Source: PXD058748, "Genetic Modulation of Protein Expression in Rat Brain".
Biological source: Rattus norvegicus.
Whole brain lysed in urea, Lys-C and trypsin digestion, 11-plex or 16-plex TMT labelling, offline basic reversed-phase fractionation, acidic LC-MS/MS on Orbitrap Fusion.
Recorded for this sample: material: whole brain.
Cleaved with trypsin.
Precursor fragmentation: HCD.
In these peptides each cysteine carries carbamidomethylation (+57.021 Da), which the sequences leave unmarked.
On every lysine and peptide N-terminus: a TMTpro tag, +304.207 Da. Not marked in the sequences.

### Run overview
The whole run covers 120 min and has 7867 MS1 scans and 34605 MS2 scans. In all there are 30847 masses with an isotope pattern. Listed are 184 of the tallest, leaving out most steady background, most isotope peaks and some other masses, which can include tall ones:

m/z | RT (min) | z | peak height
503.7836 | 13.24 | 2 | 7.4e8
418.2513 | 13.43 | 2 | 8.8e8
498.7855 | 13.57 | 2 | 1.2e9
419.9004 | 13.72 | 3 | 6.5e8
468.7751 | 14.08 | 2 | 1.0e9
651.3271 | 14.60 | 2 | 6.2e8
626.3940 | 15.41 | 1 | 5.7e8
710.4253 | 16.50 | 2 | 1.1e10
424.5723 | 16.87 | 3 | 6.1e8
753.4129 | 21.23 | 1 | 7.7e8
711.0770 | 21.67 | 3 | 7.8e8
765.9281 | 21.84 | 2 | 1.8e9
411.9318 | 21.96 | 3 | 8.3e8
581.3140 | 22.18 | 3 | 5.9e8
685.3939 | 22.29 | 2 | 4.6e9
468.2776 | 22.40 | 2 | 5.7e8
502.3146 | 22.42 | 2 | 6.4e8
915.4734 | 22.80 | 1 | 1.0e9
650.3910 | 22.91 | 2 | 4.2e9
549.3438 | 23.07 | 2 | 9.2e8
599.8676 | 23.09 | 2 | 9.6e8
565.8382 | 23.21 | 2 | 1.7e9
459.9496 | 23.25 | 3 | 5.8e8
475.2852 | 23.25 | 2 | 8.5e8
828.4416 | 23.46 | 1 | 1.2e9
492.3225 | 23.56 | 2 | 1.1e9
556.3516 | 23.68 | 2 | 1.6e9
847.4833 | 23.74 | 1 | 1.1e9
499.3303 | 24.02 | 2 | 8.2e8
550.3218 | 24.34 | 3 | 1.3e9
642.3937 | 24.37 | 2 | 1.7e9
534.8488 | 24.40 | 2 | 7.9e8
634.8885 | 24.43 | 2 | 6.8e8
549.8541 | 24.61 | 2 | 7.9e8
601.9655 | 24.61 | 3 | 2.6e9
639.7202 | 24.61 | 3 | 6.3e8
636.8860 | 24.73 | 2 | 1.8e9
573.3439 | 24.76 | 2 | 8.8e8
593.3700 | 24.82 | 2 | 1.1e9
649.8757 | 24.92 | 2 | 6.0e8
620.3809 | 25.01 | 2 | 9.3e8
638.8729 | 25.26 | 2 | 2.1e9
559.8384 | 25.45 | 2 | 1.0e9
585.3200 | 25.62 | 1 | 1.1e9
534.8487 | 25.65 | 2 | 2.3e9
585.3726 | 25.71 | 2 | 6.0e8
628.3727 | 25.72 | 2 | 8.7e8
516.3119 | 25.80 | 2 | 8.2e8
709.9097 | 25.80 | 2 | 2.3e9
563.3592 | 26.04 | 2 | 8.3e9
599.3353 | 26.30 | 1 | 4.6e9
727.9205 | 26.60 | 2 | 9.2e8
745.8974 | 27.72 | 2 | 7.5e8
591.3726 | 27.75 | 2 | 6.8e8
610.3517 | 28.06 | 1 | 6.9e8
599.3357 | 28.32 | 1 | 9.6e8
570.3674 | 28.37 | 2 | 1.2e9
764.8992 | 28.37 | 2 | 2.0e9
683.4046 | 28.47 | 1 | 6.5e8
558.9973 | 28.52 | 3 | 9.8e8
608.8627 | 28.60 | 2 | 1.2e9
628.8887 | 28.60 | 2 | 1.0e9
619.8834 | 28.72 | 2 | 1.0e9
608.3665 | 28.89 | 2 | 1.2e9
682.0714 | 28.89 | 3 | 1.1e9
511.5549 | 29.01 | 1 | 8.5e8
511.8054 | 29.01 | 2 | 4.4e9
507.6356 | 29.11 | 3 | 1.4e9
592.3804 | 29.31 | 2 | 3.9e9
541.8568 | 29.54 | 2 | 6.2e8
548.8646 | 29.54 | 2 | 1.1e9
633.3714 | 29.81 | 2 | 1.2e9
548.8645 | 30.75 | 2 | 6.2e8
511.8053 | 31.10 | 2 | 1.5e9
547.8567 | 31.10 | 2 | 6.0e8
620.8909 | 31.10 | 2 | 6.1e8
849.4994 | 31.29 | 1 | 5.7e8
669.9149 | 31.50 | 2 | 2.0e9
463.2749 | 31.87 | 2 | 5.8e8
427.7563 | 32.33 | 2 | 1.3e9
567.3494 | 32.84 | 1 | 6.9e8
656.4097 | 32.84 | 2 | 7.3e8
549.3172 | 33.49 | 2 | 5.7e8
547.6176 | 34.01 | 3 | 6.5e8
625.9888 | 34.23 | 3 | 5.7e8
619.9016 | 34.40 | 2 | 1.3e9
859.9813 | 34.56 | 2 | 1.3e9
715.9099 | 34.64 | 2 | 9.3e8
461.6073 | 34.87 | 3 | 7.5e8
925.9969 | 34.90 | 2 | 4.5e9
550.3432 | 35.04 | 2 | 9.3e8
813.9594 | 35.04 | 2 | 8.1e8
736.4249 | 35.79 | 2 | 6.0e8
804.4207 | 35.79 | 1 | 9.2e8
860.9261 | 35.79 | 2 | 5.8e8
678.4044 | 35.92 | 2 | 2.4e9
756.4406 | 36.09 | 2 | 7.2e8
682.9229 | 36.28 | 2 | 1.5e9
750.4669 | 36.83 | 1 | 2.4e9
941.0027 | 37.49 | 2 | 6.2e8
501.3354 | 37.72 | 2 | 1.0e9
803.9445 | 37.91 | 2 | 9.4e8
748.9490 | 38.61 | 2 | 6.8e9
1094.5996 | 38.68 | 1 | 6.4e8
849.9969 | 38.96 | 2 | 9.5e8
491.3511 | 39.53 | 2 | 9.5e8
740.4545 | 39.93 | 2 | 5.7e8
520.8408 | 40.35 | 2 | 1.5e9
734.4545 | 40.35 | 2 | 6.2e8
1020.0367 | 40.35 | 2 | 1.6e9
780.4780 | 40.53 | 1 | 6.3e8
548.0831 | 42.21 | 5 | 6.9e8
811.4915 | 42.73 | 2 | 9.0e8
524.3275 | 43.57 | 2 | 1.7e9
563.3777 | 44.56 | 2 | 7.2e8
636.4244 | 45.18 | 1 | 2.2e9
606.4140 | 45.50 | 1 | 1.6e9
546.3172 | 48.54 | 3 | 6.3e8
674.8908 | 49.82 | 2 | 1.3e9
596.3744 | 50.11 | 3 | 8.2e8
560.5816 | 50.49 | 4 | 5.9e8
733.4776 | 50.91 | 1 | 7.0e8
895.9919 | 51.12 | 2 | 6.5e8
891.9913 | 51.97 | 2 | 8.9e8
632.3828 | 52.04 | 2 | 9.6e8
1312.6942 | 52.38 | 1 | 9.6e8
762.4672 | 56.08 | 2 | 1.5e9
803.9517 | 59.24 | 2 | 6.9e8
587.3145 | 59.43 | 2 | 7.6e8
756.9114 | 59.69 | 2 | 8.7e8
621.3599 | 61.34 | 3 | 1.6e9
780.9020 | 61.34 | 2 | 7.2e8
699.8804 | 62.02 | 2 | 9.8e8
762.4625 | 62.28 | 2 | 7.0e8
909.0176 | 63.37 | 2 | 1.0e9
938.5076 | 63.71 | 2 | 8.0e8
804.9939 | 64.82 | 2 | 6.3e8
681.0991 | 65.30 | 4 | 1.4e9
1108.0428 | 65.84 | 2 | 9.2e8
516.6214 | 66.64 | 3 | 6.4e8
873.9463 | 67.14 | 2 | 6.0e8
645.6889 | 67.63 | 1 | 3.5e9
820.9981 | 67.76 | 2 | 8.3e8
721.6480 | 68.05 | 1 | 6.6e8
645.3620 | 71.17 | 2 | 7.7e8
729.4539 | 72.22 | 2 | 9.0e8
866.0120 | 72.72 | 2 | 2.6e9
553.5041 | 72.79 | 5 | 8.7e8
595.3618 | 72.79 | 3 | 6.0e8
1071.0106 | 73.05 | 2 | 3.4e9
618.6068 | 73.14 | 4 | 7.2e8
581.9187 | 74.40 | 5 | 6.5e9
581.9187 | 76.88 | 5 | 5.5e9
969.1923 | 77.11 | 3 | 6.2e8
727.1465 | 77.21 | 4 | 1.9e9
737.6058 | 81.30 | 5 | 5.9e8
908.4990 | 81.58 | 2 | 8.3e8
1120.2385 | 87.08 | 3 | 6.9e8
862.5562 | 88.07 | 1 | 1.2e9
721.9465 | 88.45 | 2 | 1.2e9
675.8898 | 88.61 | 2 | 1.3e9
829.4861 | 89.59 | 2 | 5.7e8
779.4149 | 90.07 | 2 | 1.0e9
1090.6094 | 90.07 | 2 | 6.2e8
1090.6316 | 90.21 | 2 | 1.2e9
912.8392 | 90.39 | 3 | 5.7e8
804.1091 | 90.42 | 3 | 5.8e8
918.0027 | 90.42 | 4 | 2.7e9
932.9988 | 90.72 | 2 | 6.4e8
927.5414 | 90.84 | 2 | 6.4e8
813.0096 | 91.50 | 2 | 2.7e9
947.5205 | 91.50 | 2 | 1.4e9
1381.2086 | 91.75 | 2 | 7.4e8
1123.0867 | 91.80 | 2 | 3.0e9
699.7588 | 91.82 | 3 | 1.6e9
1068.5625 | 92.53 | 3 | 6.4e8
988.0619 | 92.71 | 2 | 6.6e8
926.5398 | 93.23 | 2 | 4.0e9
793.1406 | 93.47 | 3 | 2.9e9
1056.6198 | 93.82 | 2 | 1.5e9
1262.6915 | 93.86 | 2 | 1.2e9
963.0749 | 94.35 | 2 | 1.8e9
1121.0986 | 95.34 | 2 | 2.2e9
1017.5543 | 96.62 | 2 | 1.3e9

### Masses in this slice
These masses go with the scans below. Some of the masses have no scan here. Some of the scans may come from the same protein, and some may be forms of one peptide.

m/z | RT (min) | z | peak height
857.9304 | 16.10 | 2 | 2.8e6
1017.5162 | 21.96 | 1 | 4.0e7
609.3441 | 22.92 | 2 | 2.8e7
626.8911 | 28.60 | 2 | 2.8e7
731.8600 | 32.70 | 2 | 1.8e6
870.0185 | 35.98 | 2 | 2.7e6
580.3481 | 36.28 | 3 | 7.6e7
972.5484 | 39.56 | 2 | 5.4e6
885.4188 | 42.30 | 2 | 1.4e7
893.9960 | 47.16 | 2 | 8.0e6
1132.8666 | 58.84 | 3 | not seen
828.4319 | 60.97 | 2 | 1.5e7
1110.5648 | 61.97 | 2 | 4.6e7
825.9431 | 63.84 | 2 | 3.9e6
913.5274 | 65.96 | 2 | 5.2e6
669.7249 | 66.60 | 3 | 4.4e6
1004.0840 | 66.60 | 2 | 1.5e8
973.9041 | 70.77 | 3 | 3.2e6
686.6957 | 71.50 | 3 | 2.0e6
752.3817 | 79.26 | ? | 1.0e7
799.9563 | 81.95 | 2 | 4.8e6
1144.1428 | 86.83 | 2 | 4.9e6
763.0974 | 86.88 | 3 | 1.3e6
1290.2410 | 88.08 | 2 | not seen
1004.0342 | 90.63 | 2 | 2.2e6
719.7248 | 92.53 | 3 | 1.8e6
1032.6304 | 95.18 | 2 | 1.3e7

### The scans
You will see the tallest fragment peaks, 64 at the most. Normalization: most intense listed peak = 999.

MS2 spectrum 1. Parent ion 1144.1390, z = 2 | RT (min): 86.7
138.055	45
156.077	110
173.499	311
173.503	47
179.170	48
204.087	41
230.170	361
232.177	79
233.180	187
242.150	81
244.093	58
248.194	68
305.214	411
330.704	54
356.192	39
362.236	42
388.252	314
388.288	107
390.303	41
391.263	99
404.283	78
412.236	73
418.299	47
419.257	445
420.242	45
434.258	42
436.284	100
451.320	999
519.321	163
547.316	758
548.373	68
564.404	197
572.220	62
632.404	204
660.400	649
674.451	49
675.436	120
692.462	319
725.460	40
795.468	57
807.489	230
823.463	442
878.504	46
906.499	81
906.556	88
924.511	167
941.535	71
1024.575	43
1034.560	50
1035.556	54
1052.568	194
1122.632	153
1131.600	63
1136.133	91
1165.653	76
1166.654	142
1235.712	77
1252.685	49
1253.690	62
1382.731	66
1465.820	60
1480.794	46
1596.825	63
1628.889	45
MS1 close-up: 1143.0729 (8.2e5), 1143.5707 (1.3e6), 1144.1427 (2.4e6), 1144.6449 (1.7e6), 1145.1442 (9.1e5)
Sequence: NQIYTQLSEVDQIK 0.99
Protein: Melanoma inhibitory activity protein 2 (Mia2, A0A8I5ZSK4)
Fragment ions: 451.320 = y1 | 547.316 = b2 | 660.400 = b3 | 419.257 = b1 | 823.463 = b4 | 305.214 = tag ion | 692.462 = y3 | 807.489 = y4 | 632.404 = a3 | 564.404 = y2 | 1052.568 = b6 | 924.511 = b5 | 519.321 = a2 | 1122.632 = y7 | 675.436 = y3-NH3 | 391.263 = a1 | 906.556 = y5 | 242.150 = internal QI | 906.499 = b5-H2O | 1235.712 = y8 | 1165.653 = b7 | 1253.690 = b8 isotope | 244.093 = internal DQ | 795.468 = a4 | 1035.556 = b6-H2O isotope | 1034.560 = b6-H2O | 674.451 = y3-H2O | 1252.685 = b8 | 1480.794 = b10 | 1024.575 = a6

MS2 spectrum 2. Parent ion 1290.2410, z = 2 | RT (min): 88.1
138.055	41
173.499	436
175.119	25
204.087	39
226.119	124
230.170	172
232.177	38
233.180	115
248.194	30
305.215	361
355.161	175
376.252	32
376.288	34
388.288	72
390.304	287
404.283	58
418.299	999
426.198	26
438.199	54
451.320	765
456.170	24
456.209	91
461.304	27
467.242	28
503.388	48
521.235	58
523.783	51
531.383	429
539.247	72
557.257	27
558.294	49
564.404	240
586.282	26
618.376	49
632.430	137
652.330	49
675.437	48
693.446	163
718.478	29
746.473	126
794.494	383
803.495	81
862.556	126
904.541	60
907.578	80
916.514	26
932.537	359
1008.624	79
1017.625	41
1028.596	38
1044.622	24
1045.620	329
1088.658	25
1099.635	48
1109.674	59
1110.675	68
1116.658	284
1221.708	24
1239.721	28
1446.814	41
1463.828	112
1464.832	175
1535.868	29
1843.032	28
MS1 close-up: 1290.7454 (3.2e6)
Sequence: IITNGELAPQETTITEIK 0.99
Protein: Adenylate kinase 5 (Ak5, A0A8I6GL77)
Fragment ions: 418.299 = b1 | 451.320 = y1 | 531.383 = b2 | 794.494 = y4 | 305.215 = tag ion | 932.537 = b6 | 1045.620 = b7 | 390.304 = a1 | 1116.658 = b8 | 564.404 = y2 | 1464.832 = y10 isotope | 355.161 = internal PQE | 693.446 = y3 | 632.430 = b3 | 746.473 = b4 | 226.119 = internal PQ | 1463.828 = y10 | 456.209 = internal PQET | 803.495 = b5 | 907.578 = y5 | 1008.624 = y6 | 1110.675 = y7 isotope | 904.541 = a6 | 1109.674 = y7 | 1099.635 = b8-NH3 | 675.437 = y3-H2O | 503.388 = a2 | 1017.625 = a7 | 1446.814 = y10-NH3 | 1028.596 = b7-NH3 | 718.478 = a4 | 557.257 = internal PQETT | 426.198 = internal APQE | 1088.658 = a8

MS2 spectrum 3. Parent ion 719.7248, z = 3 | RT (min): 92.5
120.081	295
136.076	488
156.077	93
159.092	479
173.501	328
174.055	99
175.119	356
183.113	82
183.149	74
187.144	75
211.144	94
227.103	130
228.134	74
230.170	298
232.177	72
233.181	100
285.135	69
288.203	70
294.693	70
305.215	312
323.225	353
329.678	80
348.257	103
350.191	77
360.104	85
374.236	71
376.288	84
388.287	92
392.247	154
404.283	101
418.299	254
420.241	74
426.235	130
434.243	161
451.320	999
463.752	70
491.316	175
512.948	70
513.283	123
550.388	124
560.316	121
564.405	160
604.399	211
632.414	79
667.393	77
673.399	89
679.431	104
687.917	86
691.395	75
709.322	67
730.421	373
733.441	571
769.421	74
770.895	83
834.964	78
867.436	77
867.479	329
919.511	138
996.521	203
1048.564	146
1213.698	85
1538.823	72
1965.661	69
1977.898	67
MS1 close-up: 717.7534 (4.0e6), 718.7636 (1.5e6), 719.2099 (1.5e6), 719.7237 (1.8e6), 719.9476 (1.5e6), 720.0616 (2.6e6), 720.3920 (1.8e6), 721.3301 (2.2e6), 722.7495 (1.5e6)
Sequence: SVIEWEIEHGLLNSAR 0.99
Protein: SIN3 transcription regulator family member B (Nwd1, A0A8I6AD74)
Fragment ions: 733.441 = b4 | 159.092 = Imm-W | 730.421 = y7 | 175.119 = y1 | 867.479 = y8 | 305.215 = tag ion | 604.399 = b3 | 996.521 = y9 | 491.316 = b2 | 434.243 = y8^2+ | 392.247 = b1 | 1048.564 = b6 | 560.316 = y5 | 673.399 = y6

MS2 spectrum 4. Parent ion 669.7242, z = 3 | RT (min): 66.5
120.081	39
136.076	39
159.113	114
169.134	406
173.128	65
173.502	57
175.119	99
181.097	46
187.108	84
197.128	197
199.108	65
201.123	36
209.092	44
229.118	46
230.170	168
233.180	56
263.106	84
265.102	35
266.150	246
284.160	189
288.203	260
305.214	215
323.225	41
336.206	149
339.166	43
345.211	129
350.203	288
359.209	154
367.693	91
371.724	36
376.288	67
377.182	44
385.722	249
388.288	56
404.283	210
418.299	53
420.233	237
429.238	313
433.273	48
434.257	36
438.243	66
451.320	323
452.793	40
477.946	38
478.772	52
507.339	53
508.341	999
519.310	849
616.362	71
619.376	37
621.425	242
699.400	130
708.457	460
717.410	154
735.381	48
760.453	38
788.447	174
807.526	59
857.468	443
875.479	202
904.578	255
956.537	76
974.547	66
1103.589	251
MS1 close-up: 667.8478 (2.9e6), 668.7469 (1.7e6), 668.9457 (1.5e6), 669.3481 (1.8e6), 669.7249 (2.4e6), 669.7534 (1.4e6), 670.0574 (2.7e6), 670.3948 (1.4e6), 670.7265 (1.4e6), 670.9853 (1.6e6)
Sequence: VDPTASVEPVSLGK 0.99
Protein: G protein-regulated inducer of neurite outgrowth 1 (Gprin1, A0A8I6AJM0)
Fragment ions: 508.341 = y2 | 519.310 = b2 | 708.457 = y4 | 857.468 = b6-H2O | 169.134 = internal PV-CO | 451.320 = y1 | 904.578 = y6 | 1103.589 = b8 | 266.150 = internal PVS-H2O | 621.425 = y3 | 305.214 = tag ion | 404.283 = b1 | 875.479 = b6 | 197.128 = internal PV | 284.160 = internal PVS | 788.447 = b5 | 717.410 = b4 | 699.400 = b4-H2O | 159.113 = internal SV-CO | 187.108 = internal SV | 956.537 = b7-H2O | 616.362 = b3 | 376.288 = a1 | 974.547 = b7 | 199.108 = internal PT | 173.128 = internal SL-CO | 807.526 = y5 | 181.097 = internal PT-H2O | 229.118 = internal VE | 452.793 = y6^2+ | 760.453 = a5 | 201.123 = internal SL

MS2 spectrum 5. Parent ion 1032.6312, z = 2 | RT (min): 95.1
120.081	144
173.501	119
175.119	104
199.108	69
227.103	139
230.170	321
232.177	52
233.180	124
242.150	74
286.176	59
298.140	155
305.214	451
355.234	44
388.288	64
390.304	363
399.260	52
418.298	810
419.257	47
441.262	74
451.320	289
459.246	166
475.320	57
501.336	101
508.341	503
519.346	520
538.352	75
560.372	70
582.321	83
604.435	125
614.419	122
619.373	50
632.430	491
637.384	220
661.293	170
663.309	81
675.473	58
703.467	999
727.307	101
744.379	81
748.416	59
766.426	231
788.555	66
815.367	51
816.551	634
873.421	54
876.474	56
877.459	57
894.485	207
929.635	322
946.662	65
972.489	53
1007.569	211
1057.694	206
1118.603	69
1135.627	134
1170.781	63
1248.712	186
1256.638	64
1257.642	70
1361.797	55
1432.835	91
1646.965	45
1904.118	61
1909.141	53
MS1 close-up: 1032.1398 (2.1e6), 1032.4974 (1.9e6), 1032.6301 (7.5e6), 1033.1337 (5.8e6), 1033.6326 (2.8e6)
Sequence: ITIAILQLQEEGK 0.99
Protein: Glutamate receptor ionotropic, kainate 2 (Grik2, P42260) (or a close relative)
Fragment ions: 703.467 = b4 | 418.298 = b1 | 816.551 = b5 | 519.346 = b2 | 508.341 = y2 | 632.430 = b3 | 305.214 = tag ion | 390.304 = a1 | 929.635 = b6 | 451.320 = y1 | 766.426 = y4 | 637.384 = y3 | 1007.569 = y6 | 894.485 = y5 | 1057.694 = b7 | 1248.712 = y8 | 1135.627 = y7 | 604.435 = a3 | 614.419 = b3-H2O | 501.336 = b2-H2O | 1432.835 = y10 | 242.150 = internal LQ | 1118.603 = y7-NH3 | 788.555 = a5 | 1170.781 = b8 | 748.416 = y4-H2O | 286.176 = internal TIA | 675.473 = a4 | 877.459 = y5-NH3 | 876.474 = y5-H2O | 1361.797 = y9 | 399.260 = internal TIAI | 619.373 = y3-H2O | 1646.965 = y12 | 355.234 = internal ILQ

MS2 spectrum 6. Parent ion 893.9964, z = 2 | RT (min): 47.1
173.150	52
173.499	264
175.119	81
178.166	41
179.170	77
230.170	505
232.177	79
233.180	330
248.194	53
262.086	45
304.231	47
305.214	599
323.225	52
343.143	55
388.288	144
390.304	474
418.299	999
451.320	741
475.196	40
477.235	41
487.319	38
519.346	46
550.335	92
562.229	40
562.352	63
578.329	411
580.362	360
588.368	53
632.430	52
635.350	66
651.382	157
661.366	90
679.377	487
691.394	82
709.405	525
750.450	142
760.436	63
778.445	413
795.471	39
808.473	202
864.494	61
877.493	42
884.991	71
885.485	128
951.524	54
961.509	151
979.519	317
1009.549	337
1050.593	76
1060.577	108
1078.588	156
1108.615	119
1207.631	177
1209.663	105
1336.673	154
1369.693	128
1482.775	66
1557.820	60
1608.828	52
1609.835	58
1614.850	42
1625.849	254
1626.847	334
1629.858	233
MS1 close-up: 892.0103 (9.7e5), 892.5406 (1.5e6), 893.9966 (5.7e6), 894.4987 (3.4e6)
Sequence: LCTVNSVEEK 0.99
Protein: SWI/SNF-related matrix-associated actin-dependent regulator of chromatin subfamily A member 4 (Smarca4, Q8K1P7)
Fragment ions: 418.299 = b1 | 451.320 = y1 | 305.214 = tag ion | 709.405 = y3 | 679.377 = b3 | 390.304 = a1 | 778.445 = b4 | 578.329 = b2 | 580.362 = y2 | 1009.549 = y6 | 979.519 = b6 | 808.473 = y4 | 1207.631 = b8 | 651.382 = a3 | 1078.588 = b7 | 1336.673 = b9 | 961.509 = b6-H2O | 750.450 = a4 | 1369.693 = y9 | 885.485 = parent-NH3^2+ | 1108.615 = y7 | 1060.577 = b7-H2O | 1209.663 = y8 | 550.335 = a2 | 661.366 = b3-H2O | 691.394 = y3-H2O | 1050.593 = a7 | 884.991 = parent-H2O^2+ | 760.436 = b4-H2O | 562.352 = y2-H2O | 951.524 = a6 | 262.086 = internal CT | 877.493 = y5-H2O | 475.196 = internal CTVN

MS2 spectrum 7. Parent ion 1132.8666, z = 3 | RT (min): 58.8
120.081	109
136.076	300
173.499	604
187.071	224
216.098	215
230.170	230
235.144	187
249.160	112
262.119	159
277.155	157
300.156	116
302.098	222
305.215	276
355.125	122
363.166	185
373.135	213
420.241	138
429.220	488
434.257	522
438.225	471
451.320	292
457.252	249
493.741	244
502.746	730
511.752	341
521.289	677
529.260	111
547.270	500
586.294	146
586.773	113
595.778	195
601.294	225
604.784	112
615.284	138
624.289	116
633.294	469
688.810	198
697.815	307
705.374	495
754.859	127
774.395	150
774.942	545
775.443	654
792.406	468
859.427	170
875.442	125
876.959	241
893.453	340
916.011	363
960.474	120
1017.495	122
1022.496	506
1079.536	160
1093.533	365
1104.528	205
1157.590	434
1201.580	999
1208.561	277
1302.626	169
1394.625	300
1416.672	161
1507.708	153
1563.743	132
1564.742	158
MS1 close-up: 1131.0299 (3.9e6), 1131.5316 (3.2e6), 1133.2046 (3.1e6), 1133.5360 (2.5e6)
Sequence: ESPSSTEADGELYVFNTPSGTSSVEAQM(ox)R 0.90
Protein: GRB2-associated binding protein 1 (Gab1, A0ABK0M2Z7)
Fragment ions: 1201.580 = y12-CH4SO | 521.289 = b2 | 434.257 = b1 | 1022.496 = b7 | 705.374 = b4 | 633.294 = y12^2+ | 792.406 = b5 | 1093.533 = b8 | 893.453 = b6 | 1394.625 = b11 | 136.076 = Imm-Y | 1208.561 = b9 | 305.215 = tag ion | 457.252 = y4-CH4SO | 601.294 = y12-CH4SO^2+ | 302.098 = internal DGE | 373.135 = internal EADG | 1104.528 = y11-CH4SO | 363.166 = internal FNT | 859.427 = y8-CH4SO | 1302.626 = y13-CH4SO | 1416.672 = y14-CH4SO | 1564.742 = y15-CH4SO isotope | 1507.708 = b12 | 774.395 = b5-H2O | 586.294 = y5-CH4SO | 1563.743 = y15-CH4SO | 875.442 = b6-H2O | 1017.495 = y10-CH4SO | 960.474 = y9-CH4SO | 624.289 = y12-H2O^2+ | 300.156 = internal GEL | 120.081 = Imm-F

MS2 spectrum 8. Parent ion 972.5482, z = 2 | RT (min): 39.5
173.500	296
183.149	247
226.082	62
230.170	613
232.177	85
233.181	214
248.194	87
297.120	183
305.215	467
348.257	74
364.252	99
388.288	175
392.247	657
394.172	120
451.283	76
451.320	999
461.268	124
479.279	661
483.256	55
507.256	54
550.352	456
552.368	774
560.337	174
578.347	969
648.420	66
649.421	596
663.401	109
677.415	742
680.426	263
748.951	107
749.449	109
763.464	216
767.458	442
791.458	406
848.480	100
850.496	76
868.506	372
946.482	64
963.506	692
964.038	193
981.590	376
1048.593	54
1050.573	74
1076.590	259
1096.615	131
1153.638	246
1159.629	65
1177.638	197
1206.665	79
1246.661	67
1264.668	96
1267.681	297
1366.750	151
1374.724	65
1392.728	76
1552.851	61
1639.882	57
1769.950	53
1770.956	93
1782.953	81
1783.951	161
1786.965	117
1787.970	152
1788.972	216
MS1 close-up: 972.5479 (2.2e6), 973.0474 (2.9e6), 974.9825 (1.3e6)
Sequence: SSVVNGDLTSQTK 0.99
Protein: Spire-type actin nucleation factor 1 (Spire1, A0A0G2JZR0)
Fragment ions: 451.320 = y1 | 578.347 = b3 | 552.368 = y2 | 677.415 = b4 | 963.506 = b7 | 479.279 = b2 | 392.247 = b1 | 649.421 = a4 | 305.215 = tag ion | 550.352 = a3 | 767.458 = y4 | 791.458 = b5 | 981.590 = y6 | 868.506 = y5 | 1267.681 = y9 | 680.426 = y3 | 1076.590 = b8 | 1153.638 = y8 | 763.464 = a5 | 1177.638 = b9 | 964.038 = parent-NH3^2+ | 560.337 = b3-H2O | 1366.750 = y10 | 1096.615 = y7 | 461.268 = b2-H2O | 749.449 = y4-H2O | 663.401 = y3-NH3 | 848.480 = b6 | 364.252 = a1 | 1264.668 = b10 | 1392.728 = b11 | 451.283 = a2 | 850.496 = y5-H2O | 1246.661 = b10-H2O | 1159.629 = b9-H2O | 1374.724 = b11-H2O | 946.482 = b7-NH3 | 1552.851 = y12 | 1048.593 = a8

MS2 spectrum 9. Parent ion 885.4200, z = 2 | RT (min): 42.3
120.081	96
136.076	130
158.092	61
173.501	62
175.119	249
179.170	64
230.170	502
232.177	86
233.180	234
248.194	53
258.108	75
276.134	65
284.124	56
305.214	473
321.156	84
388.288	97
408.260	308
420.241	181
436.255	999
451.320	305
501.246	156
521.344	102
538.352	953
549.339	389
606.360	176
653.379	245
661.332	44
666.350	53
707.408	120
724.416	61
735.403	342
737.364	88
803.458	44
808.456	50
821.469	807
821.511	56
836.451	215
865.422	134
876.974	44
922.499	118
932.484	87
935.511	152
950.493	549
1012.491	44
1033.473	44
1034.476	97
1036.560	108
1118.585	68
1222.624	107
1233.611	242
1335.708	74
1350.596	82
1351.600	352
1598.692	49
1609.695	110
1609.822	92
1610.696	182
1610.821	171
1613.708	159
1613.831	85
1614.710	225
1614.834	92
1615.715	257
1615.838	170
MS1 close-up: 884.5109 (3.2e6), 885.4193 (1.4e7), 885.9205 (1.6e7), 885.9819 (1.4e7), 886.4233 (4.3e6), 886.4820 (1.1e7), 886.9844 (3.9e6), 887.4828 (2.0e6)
Sequence: DSTEQFQEYYR 0.90
Protein: WD repeat domain 47 (Wdr47, G3V9M3)
Fragment ions: 305.214 = tag ion | 175.119 = y1 | 420.241 = b1 | 501.246 = y3 | 865.422 = b5 | 136.076 = Imm-Y | 120.081 = Imm-F | 737.364 = b4 | 321.156 = y2-NH3 | 1350.596 = y10 | 158.092 = y1-NH3 | 1033.473 = y7 | 1012.491 = b6

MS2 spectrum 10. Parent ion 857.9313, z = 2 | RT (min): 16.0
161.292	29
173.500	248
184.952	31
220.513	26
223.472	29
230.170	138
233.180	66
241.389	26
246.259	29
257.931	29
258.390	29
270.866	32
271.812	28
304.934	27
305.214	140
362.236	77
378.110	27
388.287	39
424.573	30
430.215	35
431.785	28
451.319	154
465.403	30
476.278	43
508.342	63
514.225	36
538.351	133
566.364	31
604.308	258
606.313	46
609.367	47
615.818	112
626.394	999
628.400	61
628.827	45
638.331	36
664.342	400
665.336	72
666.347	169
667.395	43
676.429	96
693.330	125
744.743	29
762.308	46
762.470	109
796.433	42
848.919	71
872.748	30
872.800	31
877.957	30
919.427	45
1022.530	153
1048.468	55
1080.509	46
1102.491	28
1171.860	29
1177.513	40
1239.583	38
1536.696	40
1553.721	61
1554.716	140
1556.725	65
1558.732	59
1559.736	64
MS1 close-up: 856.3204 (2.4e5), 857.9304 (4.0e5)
Sequence: GNGCPEEESK 0.99
Protein: Glutamate receptor ionotropic, kainate 2 (Grik2, P42260)
Fragment ions: 451.319 = y1 | 1022.530 = y6 | 305.214 = tag ion | 538.351 = y2 | 693.330 = b4 | 362.236 = b1 | 665.336 = a4 | 848.919 = parent-H2O^2+ | 1048.468 = b7 | 919.427 = b6 | 476.278 = b2 | 667.395 = y3 | 796.433 = y4 | 1177.513 = b8 | 1239.583 = y8

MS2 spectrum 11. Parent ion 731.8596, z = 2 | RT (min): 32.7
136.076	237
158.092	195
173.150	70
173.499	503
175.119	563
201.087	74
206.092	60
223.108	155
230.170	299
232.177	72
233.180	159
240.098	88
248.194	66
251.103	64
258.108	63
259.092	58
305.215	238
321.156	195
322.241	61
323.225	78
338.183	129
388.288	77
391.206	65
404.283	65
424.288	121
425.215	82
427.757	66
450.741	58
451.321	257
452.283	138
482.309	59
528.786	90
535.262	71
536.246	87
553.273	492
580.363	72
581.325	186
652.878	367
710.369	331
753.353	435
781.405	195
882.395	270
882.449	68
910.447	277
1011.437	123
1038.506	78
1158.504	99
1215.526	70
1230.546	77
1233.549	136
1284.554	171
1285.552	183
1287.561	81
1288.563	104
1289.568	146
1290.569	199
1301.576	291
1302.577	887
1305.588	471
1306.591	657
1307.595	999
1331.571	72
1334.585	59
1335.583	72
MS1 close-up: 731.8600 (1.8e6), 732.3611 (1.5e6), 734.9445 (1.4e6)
Sequence: FEEAEQSYR 0.99
Protein: Protein O-mannosyl-transferase TMTC4 (Tmtc4, F1MAQ6)
Fragment ions: 175.119 = y1 | 553.273 = y4 | 753.353 = y6 | 710.369 = b3 | 910.447 = b5 | 882.395 = y7 | 305.215 = tag ion | 136.076 = Imm-Y | 158.092 = y1-NH3 | 321.156 = y2-NH3 | 781.405 = b4 | 581.325 = b2 | 452.283 = b1 | 338.183 = y2 | 1011.437 = y8 | 424.288 = a1 | 536.246 = y4-NH3 | 425.215 = y3 | 1038.506 = b6 | 535.262 = y4-H2O | 882.449 = a5

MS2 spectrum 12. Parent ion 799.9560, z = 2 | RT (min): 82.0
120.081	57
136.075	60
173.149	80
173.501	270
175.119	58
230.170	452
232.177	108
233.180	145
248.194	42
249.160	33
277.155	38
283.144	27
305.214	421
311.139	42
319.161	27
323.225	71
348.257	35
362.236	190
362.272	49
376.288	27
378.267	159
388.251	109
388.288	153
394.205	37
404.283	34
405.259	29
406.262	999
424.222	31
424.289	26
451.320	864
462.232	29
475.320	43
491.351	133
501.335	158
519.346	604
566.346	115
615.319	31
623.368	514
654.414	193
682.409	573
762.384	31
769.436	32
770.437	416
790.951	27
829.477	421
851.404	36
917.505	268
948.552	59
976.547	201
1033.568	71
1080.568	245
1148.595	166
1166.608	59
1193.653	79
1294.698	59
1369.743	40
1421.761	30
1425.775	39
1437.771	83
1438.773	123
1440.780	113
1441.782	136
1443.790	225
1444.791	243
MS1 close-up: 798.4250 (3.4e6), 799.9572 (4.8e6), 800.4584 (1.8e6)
Sequence: TIYFFGDK 0.99
Protein: Phosphomannomutase (Pmm2, B5DF46)
Fragment ions: 406.262 = b1 | 451.320 = y1 | 519.346 = b2 | 682.409 = b3 | 623.368 = y3 | 305.214 = tag ion | 829.477 = b4 | 770.437 = y4 | 917.505 = y5 | 1080.568 = y6 | 976.547 = b5 | 654.414 = a3 | 1148.595 = b7 | 378.267 = a1 | 501.335 = b2-H2O | 491.351 = a2 | 566.346 = y2 | 1193.653 = y7 | 1033.568 = b6 | 136.075 = Imm-Y | 948.552 = a5 | 120.081 = Imm-F | 311.139 = internal YF | 277.155 = internal IY | 249.160 = internal IY-CO | 424.222 = internal IYF | 283.144 = internal YF-CO | 790.951 = parent-H2O^2+

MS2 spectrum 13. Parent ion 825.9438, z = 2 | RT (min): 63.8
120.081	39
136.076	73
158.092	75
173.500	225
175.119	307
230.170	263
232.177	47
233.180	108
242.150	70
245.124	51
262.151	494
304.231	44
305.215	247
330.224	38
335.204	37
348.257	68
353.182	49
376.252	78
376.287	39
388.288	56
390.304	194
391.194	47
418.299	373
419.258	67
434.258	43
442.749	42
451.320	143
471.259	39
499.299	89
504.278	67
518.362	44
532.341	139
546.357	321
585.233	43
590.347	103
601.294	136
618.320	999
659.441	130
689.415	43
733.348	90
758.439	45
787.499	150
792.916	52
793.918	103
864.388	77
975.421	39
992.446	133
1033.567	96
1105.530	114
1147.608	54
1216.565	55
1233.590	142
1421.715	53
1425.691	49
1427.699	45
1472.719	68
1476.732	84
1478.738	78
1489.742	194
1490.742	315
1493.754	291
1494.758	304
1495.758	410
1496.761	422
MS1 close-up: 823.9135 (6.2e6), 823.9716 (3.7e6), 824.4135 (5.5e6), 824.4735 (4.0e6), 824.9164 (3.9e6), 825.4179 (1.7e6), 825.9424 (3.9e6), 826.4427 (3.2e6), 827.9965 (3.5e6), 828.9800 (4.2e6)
Sequence: LQLQMDNLESR 0.99
Protein: Plexin-A1 (Plxna1, A0A8I6AGW9)
Fragment ions: 618.320 = y5 | 262.151 = y2 | 418.299 = b1 | 546.357 = b2 | 175.119 = y1 | 305.215 = tag ion | 390.304 = a1 | 787.499 = b4 | 1233.590 = y10 | 601.294 = y5-NH3 | 992.446 = y8 | 659.441 = b3 | 1105.530 = y9 | 1033.567 = b6 | 733.348 = y6 | 864.388 = y7 | 158.092 = y1-NH3 | 242.150 = internal QL | 504.278 = y4 | 1216.565 = y10-NH3 | 1147.608 = b7 | 245.124 = y2-NH3 | 391.194 = y3 | 518.362 = a2 | 975.421 = y8-NH3

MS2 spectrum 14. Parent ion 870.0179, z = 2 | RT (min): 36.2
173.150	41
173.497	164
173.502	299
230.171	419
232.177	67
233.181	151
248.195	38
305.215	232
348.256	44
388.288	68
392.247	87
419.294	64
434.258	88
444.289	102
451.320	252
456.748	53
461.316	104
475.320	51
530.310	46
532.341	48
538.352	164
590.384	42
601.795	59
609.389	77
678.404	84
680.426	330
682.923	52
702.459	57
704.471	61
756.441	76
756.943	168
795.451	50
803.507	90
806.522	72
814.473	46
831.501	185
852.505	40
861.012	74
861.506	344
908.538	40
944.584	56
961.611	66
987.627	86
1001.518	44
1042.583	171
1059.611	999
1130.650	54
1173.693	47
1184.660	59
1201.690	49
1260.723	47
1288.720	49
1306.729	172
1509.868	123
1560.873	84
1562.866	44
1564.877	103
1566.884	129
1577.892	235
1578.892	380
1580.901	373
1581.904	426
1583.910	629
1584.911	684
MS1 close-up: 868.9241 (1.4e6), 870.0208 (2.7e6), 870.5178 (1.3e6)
Sequence: RLQELDAASK 0.99
Protein: Clathrin light chain B (Cltb, P08082)
Fragment ions: 1059.611 = b6 | 861.506 = parent-NH3^2+ | 680.426 = y4 | 451.320 = y1 | 305.215 = tag ion | 831.501 = b4 | 1042.583 = b6-NH3 | 538.352 = y2 | 461.316 = b1 | 803.507 = a4 | 609.389 = y3 | 861.012 = parent-H2O^2+ | 1184.660 = b8-NH3 | 702.459 = b3 | 944.584 = b5 | 1130.650 = b7 | 795.451 = y5 | 1288.720 = b9 | 1201.690 = b8 | 1260.723 = y9-H2O | 1173.693 = a8 | 530.310 = b6^2+ | 814.473 = b4-NH3 | 908.538 = y6

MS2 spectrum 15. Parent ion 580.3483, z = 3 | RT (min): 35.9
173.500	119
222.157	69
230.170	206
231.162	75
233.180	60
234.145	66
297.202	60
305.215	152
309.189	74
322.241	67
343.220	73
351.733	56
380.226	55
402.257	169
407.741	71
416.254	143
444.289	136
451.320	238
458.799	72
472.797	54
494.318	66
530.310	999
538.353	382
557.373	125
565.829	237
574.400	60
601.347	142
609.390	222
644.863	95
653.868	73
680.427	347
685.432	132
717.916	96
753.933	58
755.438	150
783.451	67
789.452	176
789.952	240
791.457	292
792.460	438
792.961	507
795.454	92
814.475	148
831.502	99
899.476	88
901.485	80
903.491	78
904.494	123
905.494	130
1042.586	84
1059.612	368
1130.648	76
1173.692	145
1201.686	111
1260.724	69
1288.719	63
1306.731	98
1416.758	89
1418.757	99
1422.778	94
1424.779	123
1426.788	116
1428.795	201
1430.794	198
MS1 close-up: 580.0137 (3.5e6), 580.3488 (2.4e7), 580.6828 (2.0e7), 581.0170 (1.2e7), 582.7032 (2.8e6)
The same neutral mass as scan 14, at another charge and at about the same time. The peaks in common include scan 14's b7, b8, b9, y1, y2, y3, y4 and y5.
Sequence: RLQELDAASK 0.99
Protein: Clathrin light chain B (Cltb, P08082)
Fragment ions: 530.310 = b6^2+ | 538.353 = y2 | 1059.612 = b6 | 680.427 = y4 | 451.320 = y1 | 565.829 = b7^2+ | 609.390 = y3 | 305.215 = tag ion | 814.475 = b4-NH3 | 1173.692 = a8 | 416.254 = b4^2+ | 601.347 = b8^2+ | 685.432 = b3-NH3 | 557.373 = b2-NH3 | 1201.686 = b8 | 831.502 = b4 | 644.863 = b9^2+ | 795.454 = y5 | 1042.586 = b6-NH3 | 1130.648 = b7 | 231.162 = b1^2+ | 343.220 = b3-NH3^2+ | 407.741 = b4-NH3^2+ | 1260.724 = a9 | 1288.719 = b9 | 574.400 = b2 | 351.733 = b3^2+ | 472.797 = b5^2+

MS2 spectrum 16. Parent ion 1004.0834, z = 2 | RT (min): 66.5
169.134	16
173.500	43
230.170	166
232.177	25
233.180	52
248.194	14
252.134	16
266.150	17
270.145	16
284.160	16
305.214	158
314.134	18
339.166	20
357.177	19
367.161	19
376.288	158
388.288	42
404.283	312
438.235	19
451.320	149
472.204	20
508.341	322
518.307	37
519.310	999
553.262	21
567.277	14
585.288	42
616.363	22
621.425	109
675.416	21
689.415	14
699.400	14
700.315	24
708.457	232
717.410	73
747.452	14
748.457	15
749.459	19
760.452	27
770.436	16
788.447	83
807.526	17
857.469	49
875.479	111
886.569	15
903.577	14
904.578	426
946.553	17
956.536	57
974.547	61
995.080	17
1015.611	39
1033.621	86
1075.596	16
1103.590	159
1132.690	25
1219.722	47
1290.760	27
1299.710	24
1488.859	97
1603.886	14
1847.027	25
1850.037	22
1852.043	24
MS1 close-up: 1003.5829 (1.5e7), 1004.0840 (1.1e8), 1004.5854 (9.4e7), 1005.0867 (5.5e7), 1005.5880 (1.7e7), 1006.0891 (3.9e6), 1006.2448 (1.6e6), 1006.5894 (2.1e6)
The same neutral mass as scan 4, in a different charge state and at about the same time. Shared peaks include that scan's b7, b8, y1, y2, y3, y4, y5 and y6.
Sequence: VDPTASVEPVSLGK 0.99
Protein: G protein-regulated inducer of neurite outgrowth 1 (Gprin1, A0A8I6AJM0)
Fragment ions: 519.310 = b2 | 904.578 = y6 | 508.341 = y2 | 404.283 = b1 | 708.457 = y4 | 1103.590 = b8 | 305.214 = tag ion | 376.288 = a1 | 451.320 = y1 | 875.479 = b6 | 621.425 = y3 | 1488.859 = y12 | 1033.621 = y7 | 788.447 = b5 | 717.410 = b4 | 974.547 = b7 | 956.536 = b7-H2O | 857.469 = b6-H2O | 1219.722 = y9 | 585.288 = internal PTASVE | 1015.611 = y7-H2O | 1290.760 = y10 | 760.452 = a5 | 1132.690 = y8 | 1299.710 = b10 | 616.363 = b3 | 357.177 = internal PTAS | 314.134 = internal DPT | 995.080 = parent-H2O^2+ | 807.526 = y5 | 946.553 = a7 | 266.150 = internal PVS-H2O | 284.160 = internal PVS | 270.145 = internal PTA | 770.436 = b5-H2O | 252.134 = internal PTA-H2O | 1075.596 = a8 | 886.569 = y6-H2O | 689.415 = a4 | 699.400 = b4-H2O | 1603.886 = y13

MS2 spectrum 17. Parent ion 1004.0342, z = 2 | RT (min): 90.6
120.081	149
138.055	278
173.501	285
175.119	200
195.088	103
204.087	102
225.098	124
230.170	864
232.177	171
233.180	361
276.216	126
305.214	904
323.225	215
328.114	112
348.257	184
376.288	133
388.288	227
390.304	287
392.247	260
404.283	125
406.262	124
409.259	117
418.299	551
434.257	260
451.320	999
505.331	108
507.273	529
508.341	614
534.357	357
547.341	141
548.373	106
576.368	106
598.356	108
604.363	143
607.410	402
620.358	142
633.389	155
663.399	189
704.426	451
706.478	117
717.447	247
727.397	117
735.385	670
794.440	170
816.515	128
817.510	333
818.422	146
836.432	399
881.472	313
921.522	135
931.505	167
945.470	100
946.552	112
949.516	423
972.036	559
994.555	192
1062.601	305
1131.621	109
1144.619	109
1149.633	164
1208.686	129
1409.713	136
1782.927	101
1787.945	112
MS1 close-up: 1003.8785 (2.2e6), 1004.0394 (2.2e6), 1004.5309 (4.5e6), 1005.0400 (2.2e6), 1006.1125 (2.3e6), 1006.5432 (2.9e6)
Sequence: SDLDTLLSMEM(ox)K 0.99
Protein: Engulfment and cell motility 2 (Elmo2, A0A8I6G6K9)
Fragment ions: 451.320 = y1 | 305.214 = tag ion | 735.385 = b4 | 972.036 = parent-CH4SO^2+ | 507.273 = b2 | 949.516 = b6 | 836.432 = b5 | 534.357 = y2-CH4SO | 881.472 = y5-CH4SO | 1062.601 = b7 | 392.247 = b1 | 994.555 = y6-CH4SO | 663.399 = y3-CH4SO | 794.440 = y4-CH4SO | 931.505 = b6-H2O | 1149.633 = b8 | 818.422 = b5-H2O | 620.358 = b3 | 1409.713 = b10 | 921.522 = a6 | 1208.686 = y8-CH4SO | 727.397 = y3 | 1131.621 = b8-H2O | 598.356 = y2 | 945.470 = y5

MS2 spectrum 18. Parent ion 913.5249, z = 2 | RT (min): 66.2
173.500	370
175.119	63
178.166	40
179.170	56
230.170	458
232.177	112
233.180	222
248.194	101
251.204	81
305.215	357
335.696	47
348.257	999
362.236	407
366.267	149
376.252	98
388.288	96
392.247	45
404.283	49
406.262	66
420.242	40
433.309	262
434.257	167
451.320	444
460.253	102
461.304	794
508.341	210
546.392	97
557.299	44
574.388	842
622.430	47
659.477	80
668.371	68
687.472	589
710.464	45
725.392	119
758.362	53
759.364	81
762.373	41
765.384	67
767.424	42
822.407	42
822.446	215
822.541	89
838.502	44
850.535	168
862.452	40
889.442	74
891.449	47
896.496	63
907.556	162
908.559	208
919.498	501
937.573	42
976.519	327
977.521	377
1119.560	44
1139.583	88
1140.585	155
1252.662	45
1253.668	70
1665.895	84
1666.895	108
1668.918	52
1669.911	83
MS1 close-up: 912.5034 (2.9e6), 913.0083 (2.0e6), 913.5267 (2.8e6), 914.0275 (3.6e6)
Sequence: GVLLYGPPGCGK 0.99
Protein: Outer mitochondrial transmembrane helix translocase (Atad1, Q505J9)
Fragment ions: 574.388 = b3 | 461.304 = b2 | 687.472 = b4 | 919.498 = y6 | 451.320 = y1 | 362.236 = b1 | 977.521 = y7 isotope | 305.215 = tag ion | 976.519 = y7 | 433.309 = a2 | 822.446 = y5 | 508.341 = y2 | 850.535 = b5 | 907.556 = b6 | 725.392 = y4 | 460.253 = y6^2+ | 546.392 = a3 | 822.541 = a5 | 1139.583 = y8 | 659.477 = a4 | 668.371 = y3 | 1252.662 = y9

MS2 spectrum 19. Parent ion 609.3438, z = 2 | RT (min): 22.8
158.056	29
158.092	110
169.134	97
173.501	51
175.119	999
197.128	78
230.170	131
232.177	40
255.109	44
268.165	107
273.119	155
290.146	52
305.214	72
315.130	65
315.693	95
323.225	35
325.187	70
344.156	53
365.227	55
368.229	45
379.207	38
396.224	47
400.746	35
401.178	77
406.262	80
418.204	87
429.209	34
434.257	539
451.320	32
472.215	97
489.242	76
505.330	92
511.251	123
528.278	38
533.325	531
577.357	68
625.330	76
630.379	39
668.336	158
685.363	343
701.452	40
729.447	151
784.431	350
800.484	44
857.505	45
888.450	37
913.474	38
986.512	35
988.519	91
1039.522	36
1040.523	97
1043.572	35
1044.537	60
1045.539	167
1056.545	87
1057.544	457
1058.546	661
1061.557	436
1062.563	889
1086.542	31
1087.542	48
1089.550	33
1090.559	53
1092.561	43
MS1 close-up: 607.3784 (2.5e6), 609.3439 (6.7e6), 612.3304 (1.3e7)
Sequence: EVPVAGADR 0.99
Protein: BAI1-associated protein 3 (Baiap3, A0ABK0LCH6)
Fragment ions: 175.119 = y1 | 434.257 = b1 | 533.325 = b2 | 784.431 = y8 | 685.363 = y7 | 668.336 = y7-NH3 | 273.119 = y2-NH3 | 729.447 = b4 | 511.251 = internal PVAGAD | 158.092 = y1-NH3 | 268.165 = internal PVA | 472.215 = y5-NH3 | 169.134 = internal VP-CO | 505.330 = a2 | 418.204 = y4 | 406.262 = a1 | 197.128 = internal VP | 401.178 = y4-NH3 | 489.242 = y5 | 305.214 = tag ion | 325.187 = internal PVAG | 315.130 = internal AGAD | 344.156 = y3-NH3 | 290.146 = y2 | 396.224 = internal PVAGA | 857.505 = b6 | 800.484 = b5 | 701.452 = a4 | 630.379 = b3 | 1043.572 = b8

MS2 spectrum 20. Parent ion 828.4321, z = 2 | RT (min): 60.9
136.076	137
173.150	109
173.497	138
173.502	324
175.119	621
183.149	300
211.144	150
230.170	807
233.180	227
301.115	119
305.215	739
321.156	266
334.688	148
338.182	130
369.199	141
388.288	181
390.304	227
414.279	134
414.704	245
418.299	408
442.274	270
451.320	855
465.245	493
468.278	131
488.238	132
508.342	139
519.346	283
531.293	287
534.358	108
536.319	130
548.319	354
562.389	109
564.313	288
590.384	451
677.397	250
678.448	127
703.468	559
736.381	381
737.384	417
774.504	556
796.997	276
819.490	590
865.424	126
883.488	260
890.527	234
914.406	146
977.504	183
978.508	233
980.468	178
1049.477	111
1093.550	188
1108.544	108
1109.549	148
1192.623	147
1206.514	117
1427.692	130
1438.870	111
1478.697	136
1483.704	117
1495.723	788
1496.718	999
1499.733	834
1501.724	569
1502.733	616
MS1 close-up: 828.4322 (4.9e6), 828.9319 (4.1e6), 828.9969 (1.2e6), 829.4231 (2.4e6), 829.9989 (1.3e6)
Sequence: CVLNEGMPIYR 0.99
Protein: DnaJ homolog subfamily A member 1 (Dnaja1, P63036)
Fragment ions: 305.215 = tag ion | 175.119 = y1 | 465.245 = b1 | 736.381 = y6 | 548.319 = y4 | 564.313 = b2 | 531.293 = y4-NH3 | 321.156 = y2-NH3 | 677.397 = b3 | 977.504 = b6 | 1109.549 = b7 isotope | 136.076 = Imm-Y | 536.319 = a2 | 338.182 = y2 | 865.424 = y7 | 1108.544 = b7

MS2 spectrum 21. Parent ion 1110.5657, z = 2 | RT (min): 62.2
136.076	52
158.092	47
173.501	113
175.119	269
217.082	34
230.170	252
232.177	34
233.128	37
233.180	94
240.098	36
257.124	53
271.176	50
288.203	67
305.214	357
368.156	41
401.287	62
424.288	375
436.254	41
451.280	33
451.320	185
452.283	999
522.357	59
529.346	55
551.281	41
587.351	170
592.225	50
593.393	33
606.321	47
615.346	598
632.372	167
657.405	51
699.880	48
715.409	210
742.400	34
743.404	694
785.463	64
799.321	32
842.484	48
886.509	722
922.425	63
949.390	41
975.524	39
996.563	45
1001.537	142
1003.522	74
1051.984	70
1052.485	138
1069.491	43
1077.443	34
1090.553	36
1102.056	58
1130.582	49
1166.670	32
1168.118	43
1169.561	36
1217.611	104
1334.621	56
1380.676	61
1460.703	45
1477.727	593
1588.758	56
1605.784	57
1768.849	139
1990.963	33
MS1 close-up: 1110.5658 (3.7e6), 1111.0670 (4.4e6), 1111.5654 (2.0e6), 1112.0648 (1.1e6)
Sequence: FYQPYSEDTQQQIIR 0.99
Protein: Adaptor related protein complex 3 subunit sigma 1 (Ap3s1, G3V9Y9)
Fragment ions: 452.283 = b1 | 886.509 = y7 | 743.404 = b3 | 615.346 = b2 | 1477.727 = y12 | 424.288 = a1 | 305.214 = tag ion | 175.119 = y1 | 715.409 = a3 | 587.351 = a2 | 1001.537 = y8 | 1768.849 = y14 | 1217.611 = y10 | 1003.522 = b5 | 288.203 = y2 | 785.463 = y6 | 401.287 = y3 | 1380.676 = y11 | 1102.056 = parent-NH3^2+ | 1605.784 = y13 | 1334.621 = b8 | 1588.758 = y13-NH3 | 529.346 = y4 | 257.124 = internal QQ | 136.076 = Imm-Y | 657.405 = y5 | 592.225 = internal PYSED | 271.176 = y2-NH3 | 1130.582 = y9 | 158.092 = y1-NH3 | 1460.703 = y12-NH3 | 975.524 = a5 | 1090.553 = b6 | 217.082 = internal SE

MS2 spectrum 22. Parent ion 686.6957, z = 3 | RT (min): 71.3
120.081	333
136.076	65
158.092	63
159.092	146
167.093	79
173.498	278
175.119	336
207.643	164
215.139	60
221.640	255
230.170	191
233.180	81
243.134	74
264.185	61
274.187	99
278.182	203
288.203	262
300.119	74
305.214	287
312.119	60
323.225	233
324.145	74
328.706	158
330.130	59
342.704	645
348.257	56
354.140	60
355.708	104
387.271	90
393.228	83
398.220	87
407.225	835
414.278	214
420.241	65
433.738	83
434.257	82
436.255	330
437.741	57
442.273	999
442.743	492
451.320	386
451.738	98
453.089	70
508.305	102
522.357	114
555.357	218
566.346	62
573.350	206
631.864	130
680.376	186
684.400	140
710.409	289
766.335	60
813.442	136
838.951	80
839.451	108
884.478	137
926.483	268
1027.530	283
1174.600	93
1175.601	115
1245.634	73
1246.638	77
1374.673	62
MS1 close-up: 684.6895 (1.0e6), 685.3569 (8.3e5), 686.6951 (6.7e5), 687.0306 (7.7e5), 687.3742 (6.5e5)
Sequence: HLEEAFTSEHWLVR 0.99
Protein: dolichyl-diphosphooligosaccharide--protein glycotransferase (Stt3b, A0ABK0L9F4)
Fragment ions: 442.273 = b1 | 407.225 = b4^2+ | 342.704 = b3^2+ | 442.743 = b5^2+ | 175.119 = y1 | 120.081 = Imm-F | 710.409 = y5 | 305.214 = tag ion | 1027.530 = y8 | 926.483 = y7 | 221.640 = b1^2+ | 555.357 = b2 | 414.278 = a1 | 573.350 = y4 | 278.182 = b2^2+ | 159.092 = Imm-W | 684.400 = b3 | 884.478 = b5 | 813.442 = b4 | 1175.601 = y9 isotope | 839.451 = y6 | 355.708 = y5^2+ | 274.187 = y2 | 1174.600 = y9 | 387.271 = y3 | 398.220 = b4-H2O^2+ | 433.738 = b5-H2O^2+ | 1246.638 = y10 isotope | 324.145 = internal HW | 243.134 = internal LE | 1245.634 = y10 | 158.092 = y1-NH3 | 1374.673 = y11 | 215.139 = internal LE-CO | 354.140 = internal SEH | 312.119 = internal EEA-H2O | 330.130 = internal EEA

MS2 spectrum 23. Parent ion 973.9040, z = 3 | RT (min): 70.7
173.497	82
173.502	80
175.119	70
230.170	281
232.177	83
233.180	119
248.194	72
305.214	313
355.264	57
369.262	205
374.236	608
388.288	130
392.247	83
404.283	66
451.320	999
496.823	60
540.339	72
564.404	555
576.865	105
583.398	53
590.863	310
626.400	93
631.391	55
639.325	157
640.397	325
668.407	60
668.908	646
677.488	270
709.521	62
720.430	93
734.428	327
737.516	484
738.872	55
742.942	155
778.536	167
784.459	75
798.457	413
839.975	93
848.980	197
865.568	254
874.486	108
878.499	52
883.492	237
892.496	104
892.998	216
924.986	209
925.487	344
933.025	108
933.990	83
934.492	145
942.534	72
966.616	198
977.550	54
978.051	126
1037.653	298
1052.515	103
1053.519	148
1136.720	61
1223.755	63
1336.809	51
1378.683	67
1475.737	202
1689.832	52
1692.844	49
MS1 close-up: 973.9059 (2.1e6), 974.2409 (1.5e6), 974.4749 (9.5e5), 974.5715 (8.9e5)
Sequence: KPTGSTVGMQTSVATSTLLK 0.99
Protein: Diphosphomevalonate decarboxylase (Mvd, Q62967)
Fragment ions: 451.320 = y1 | 668.908 = b8^2+ | 564.404 = y2 | 737.516 = b1 | 798.457 = b10^2+ | 734.428 = b9^2+ | 640.397 = b7^2+ | 305.214 = tag ion | 590.863 = b6^2+ | 1037.653 = y7 | 677.488 = y3 | 865.568 = y5 | 883.492 = b12-H2O^2+ | 892.998 = b12^2+ isotope | 369.262 = b1^2+ | 966.616 = y6 | 848.980 = b11^2+ | 778.536 = y4 | 933.025 = b13-H2O^2+ | 892.496 = b12^2+ | 839.975 = b11-H2O^2+ | 540.339 = b5^2+ | 1223.755 = y9 | 709.521 = a1 | 1136.720 = y8 | 496.823 = b4^2+ | 631.391 = b7-H2O^2+ | 977.550 = b14^2+ | 1336.809 = b8

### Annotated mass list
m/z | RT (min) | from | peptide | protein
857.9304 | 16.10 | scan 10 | GNGCPEEESK | Grik2
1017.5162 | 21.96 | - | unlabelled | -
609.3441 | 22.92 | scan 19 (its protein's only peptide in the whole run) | EVPVAGADR | Baiap3 (rests on one peptide)
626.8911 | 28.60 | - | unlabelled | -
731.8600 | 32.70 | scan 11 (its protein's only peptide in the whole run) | FEEAEQSYR | Tmtc4 (rests on one peptide)
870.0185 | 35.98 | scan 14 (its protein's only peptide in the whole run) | RLQELDAASK | Cltb (rests on one peptide)
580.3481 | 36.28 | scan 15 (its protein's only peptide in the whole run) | RLQELDAASK | Cltb (rests on one peptide)
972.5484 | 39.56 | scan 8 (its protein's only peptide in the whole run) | SSVVNGDLTSQTK | Spire1 (rests on one peptide)
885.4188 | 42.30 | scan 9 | DSTEQFQEYYR | Wdr47
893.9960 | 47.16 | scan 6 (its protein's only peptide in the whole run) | LCTVNSVEEK | Smarca4 (rests on one peptide)
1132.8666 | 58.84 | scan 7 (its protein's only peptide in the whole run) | ESPSSTEADGELYVFNTPSGTSSVEAQM(ox)R | Gab1 (rests on one peptide)
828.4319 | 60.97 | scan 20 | CVLNEGMPIYR | Dnaja1
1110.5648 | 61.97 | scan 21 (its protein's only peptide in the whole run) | FYQPYSEDTQQQIIR | Ap3s1 (rests on one peptide)
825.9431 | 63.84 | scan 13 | LQLQMDNLESR | Plxna1
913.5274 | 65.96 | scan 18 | GVLLYGPPGCGK | Atad1
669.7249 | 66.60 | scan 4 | VDPTASVEPVSLGK | Gprin1
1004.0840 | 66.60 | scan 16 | VDPTASVEPVSLGK | Gprin1
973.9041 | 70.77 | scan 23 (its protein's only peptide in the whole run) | KPTGSTVGMQTSVATSTLLK | Mvd (rests on one peptide)
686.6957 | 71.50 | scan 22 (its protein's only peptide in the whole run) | HLEEAFTSEHWLVR | Stt3b (rests on one peptide)
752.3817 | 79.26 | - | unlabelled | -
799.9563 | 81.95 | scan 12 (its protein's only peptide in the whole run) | TIYFFGDK | Pmm2 (rests on one peptide)
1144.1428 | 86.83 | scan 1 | NQIYTQLSEVDQIK | Mia2
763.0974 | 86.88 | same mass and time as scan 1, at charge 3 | NQIYTQLSEVDQIK | Mia2
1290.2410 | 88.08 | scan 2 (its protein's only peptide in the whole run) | IITNGELAPQETTITEIK | Ak5 (rests on one peptide)
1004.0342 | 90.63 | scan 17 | SDLDTLLSMEM(ox)K | Elmo2
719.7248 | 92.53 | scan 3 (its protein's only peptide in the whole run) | SVIEWEIEHGLLNSAR | Nwd1 (rests on one peptide)
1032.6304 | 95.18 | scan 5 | ITIAILQLQEEGK | Grik2 (or a close relative)

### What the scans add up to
- Scans 5 and 10: 2 peptides of Glutamate receptor ionotropic, kainate 2 (Grik2, P42260). These scans cover residues 778-790 and 801-810 of its 908 residues. 1 of the peptides could also come from a close relative.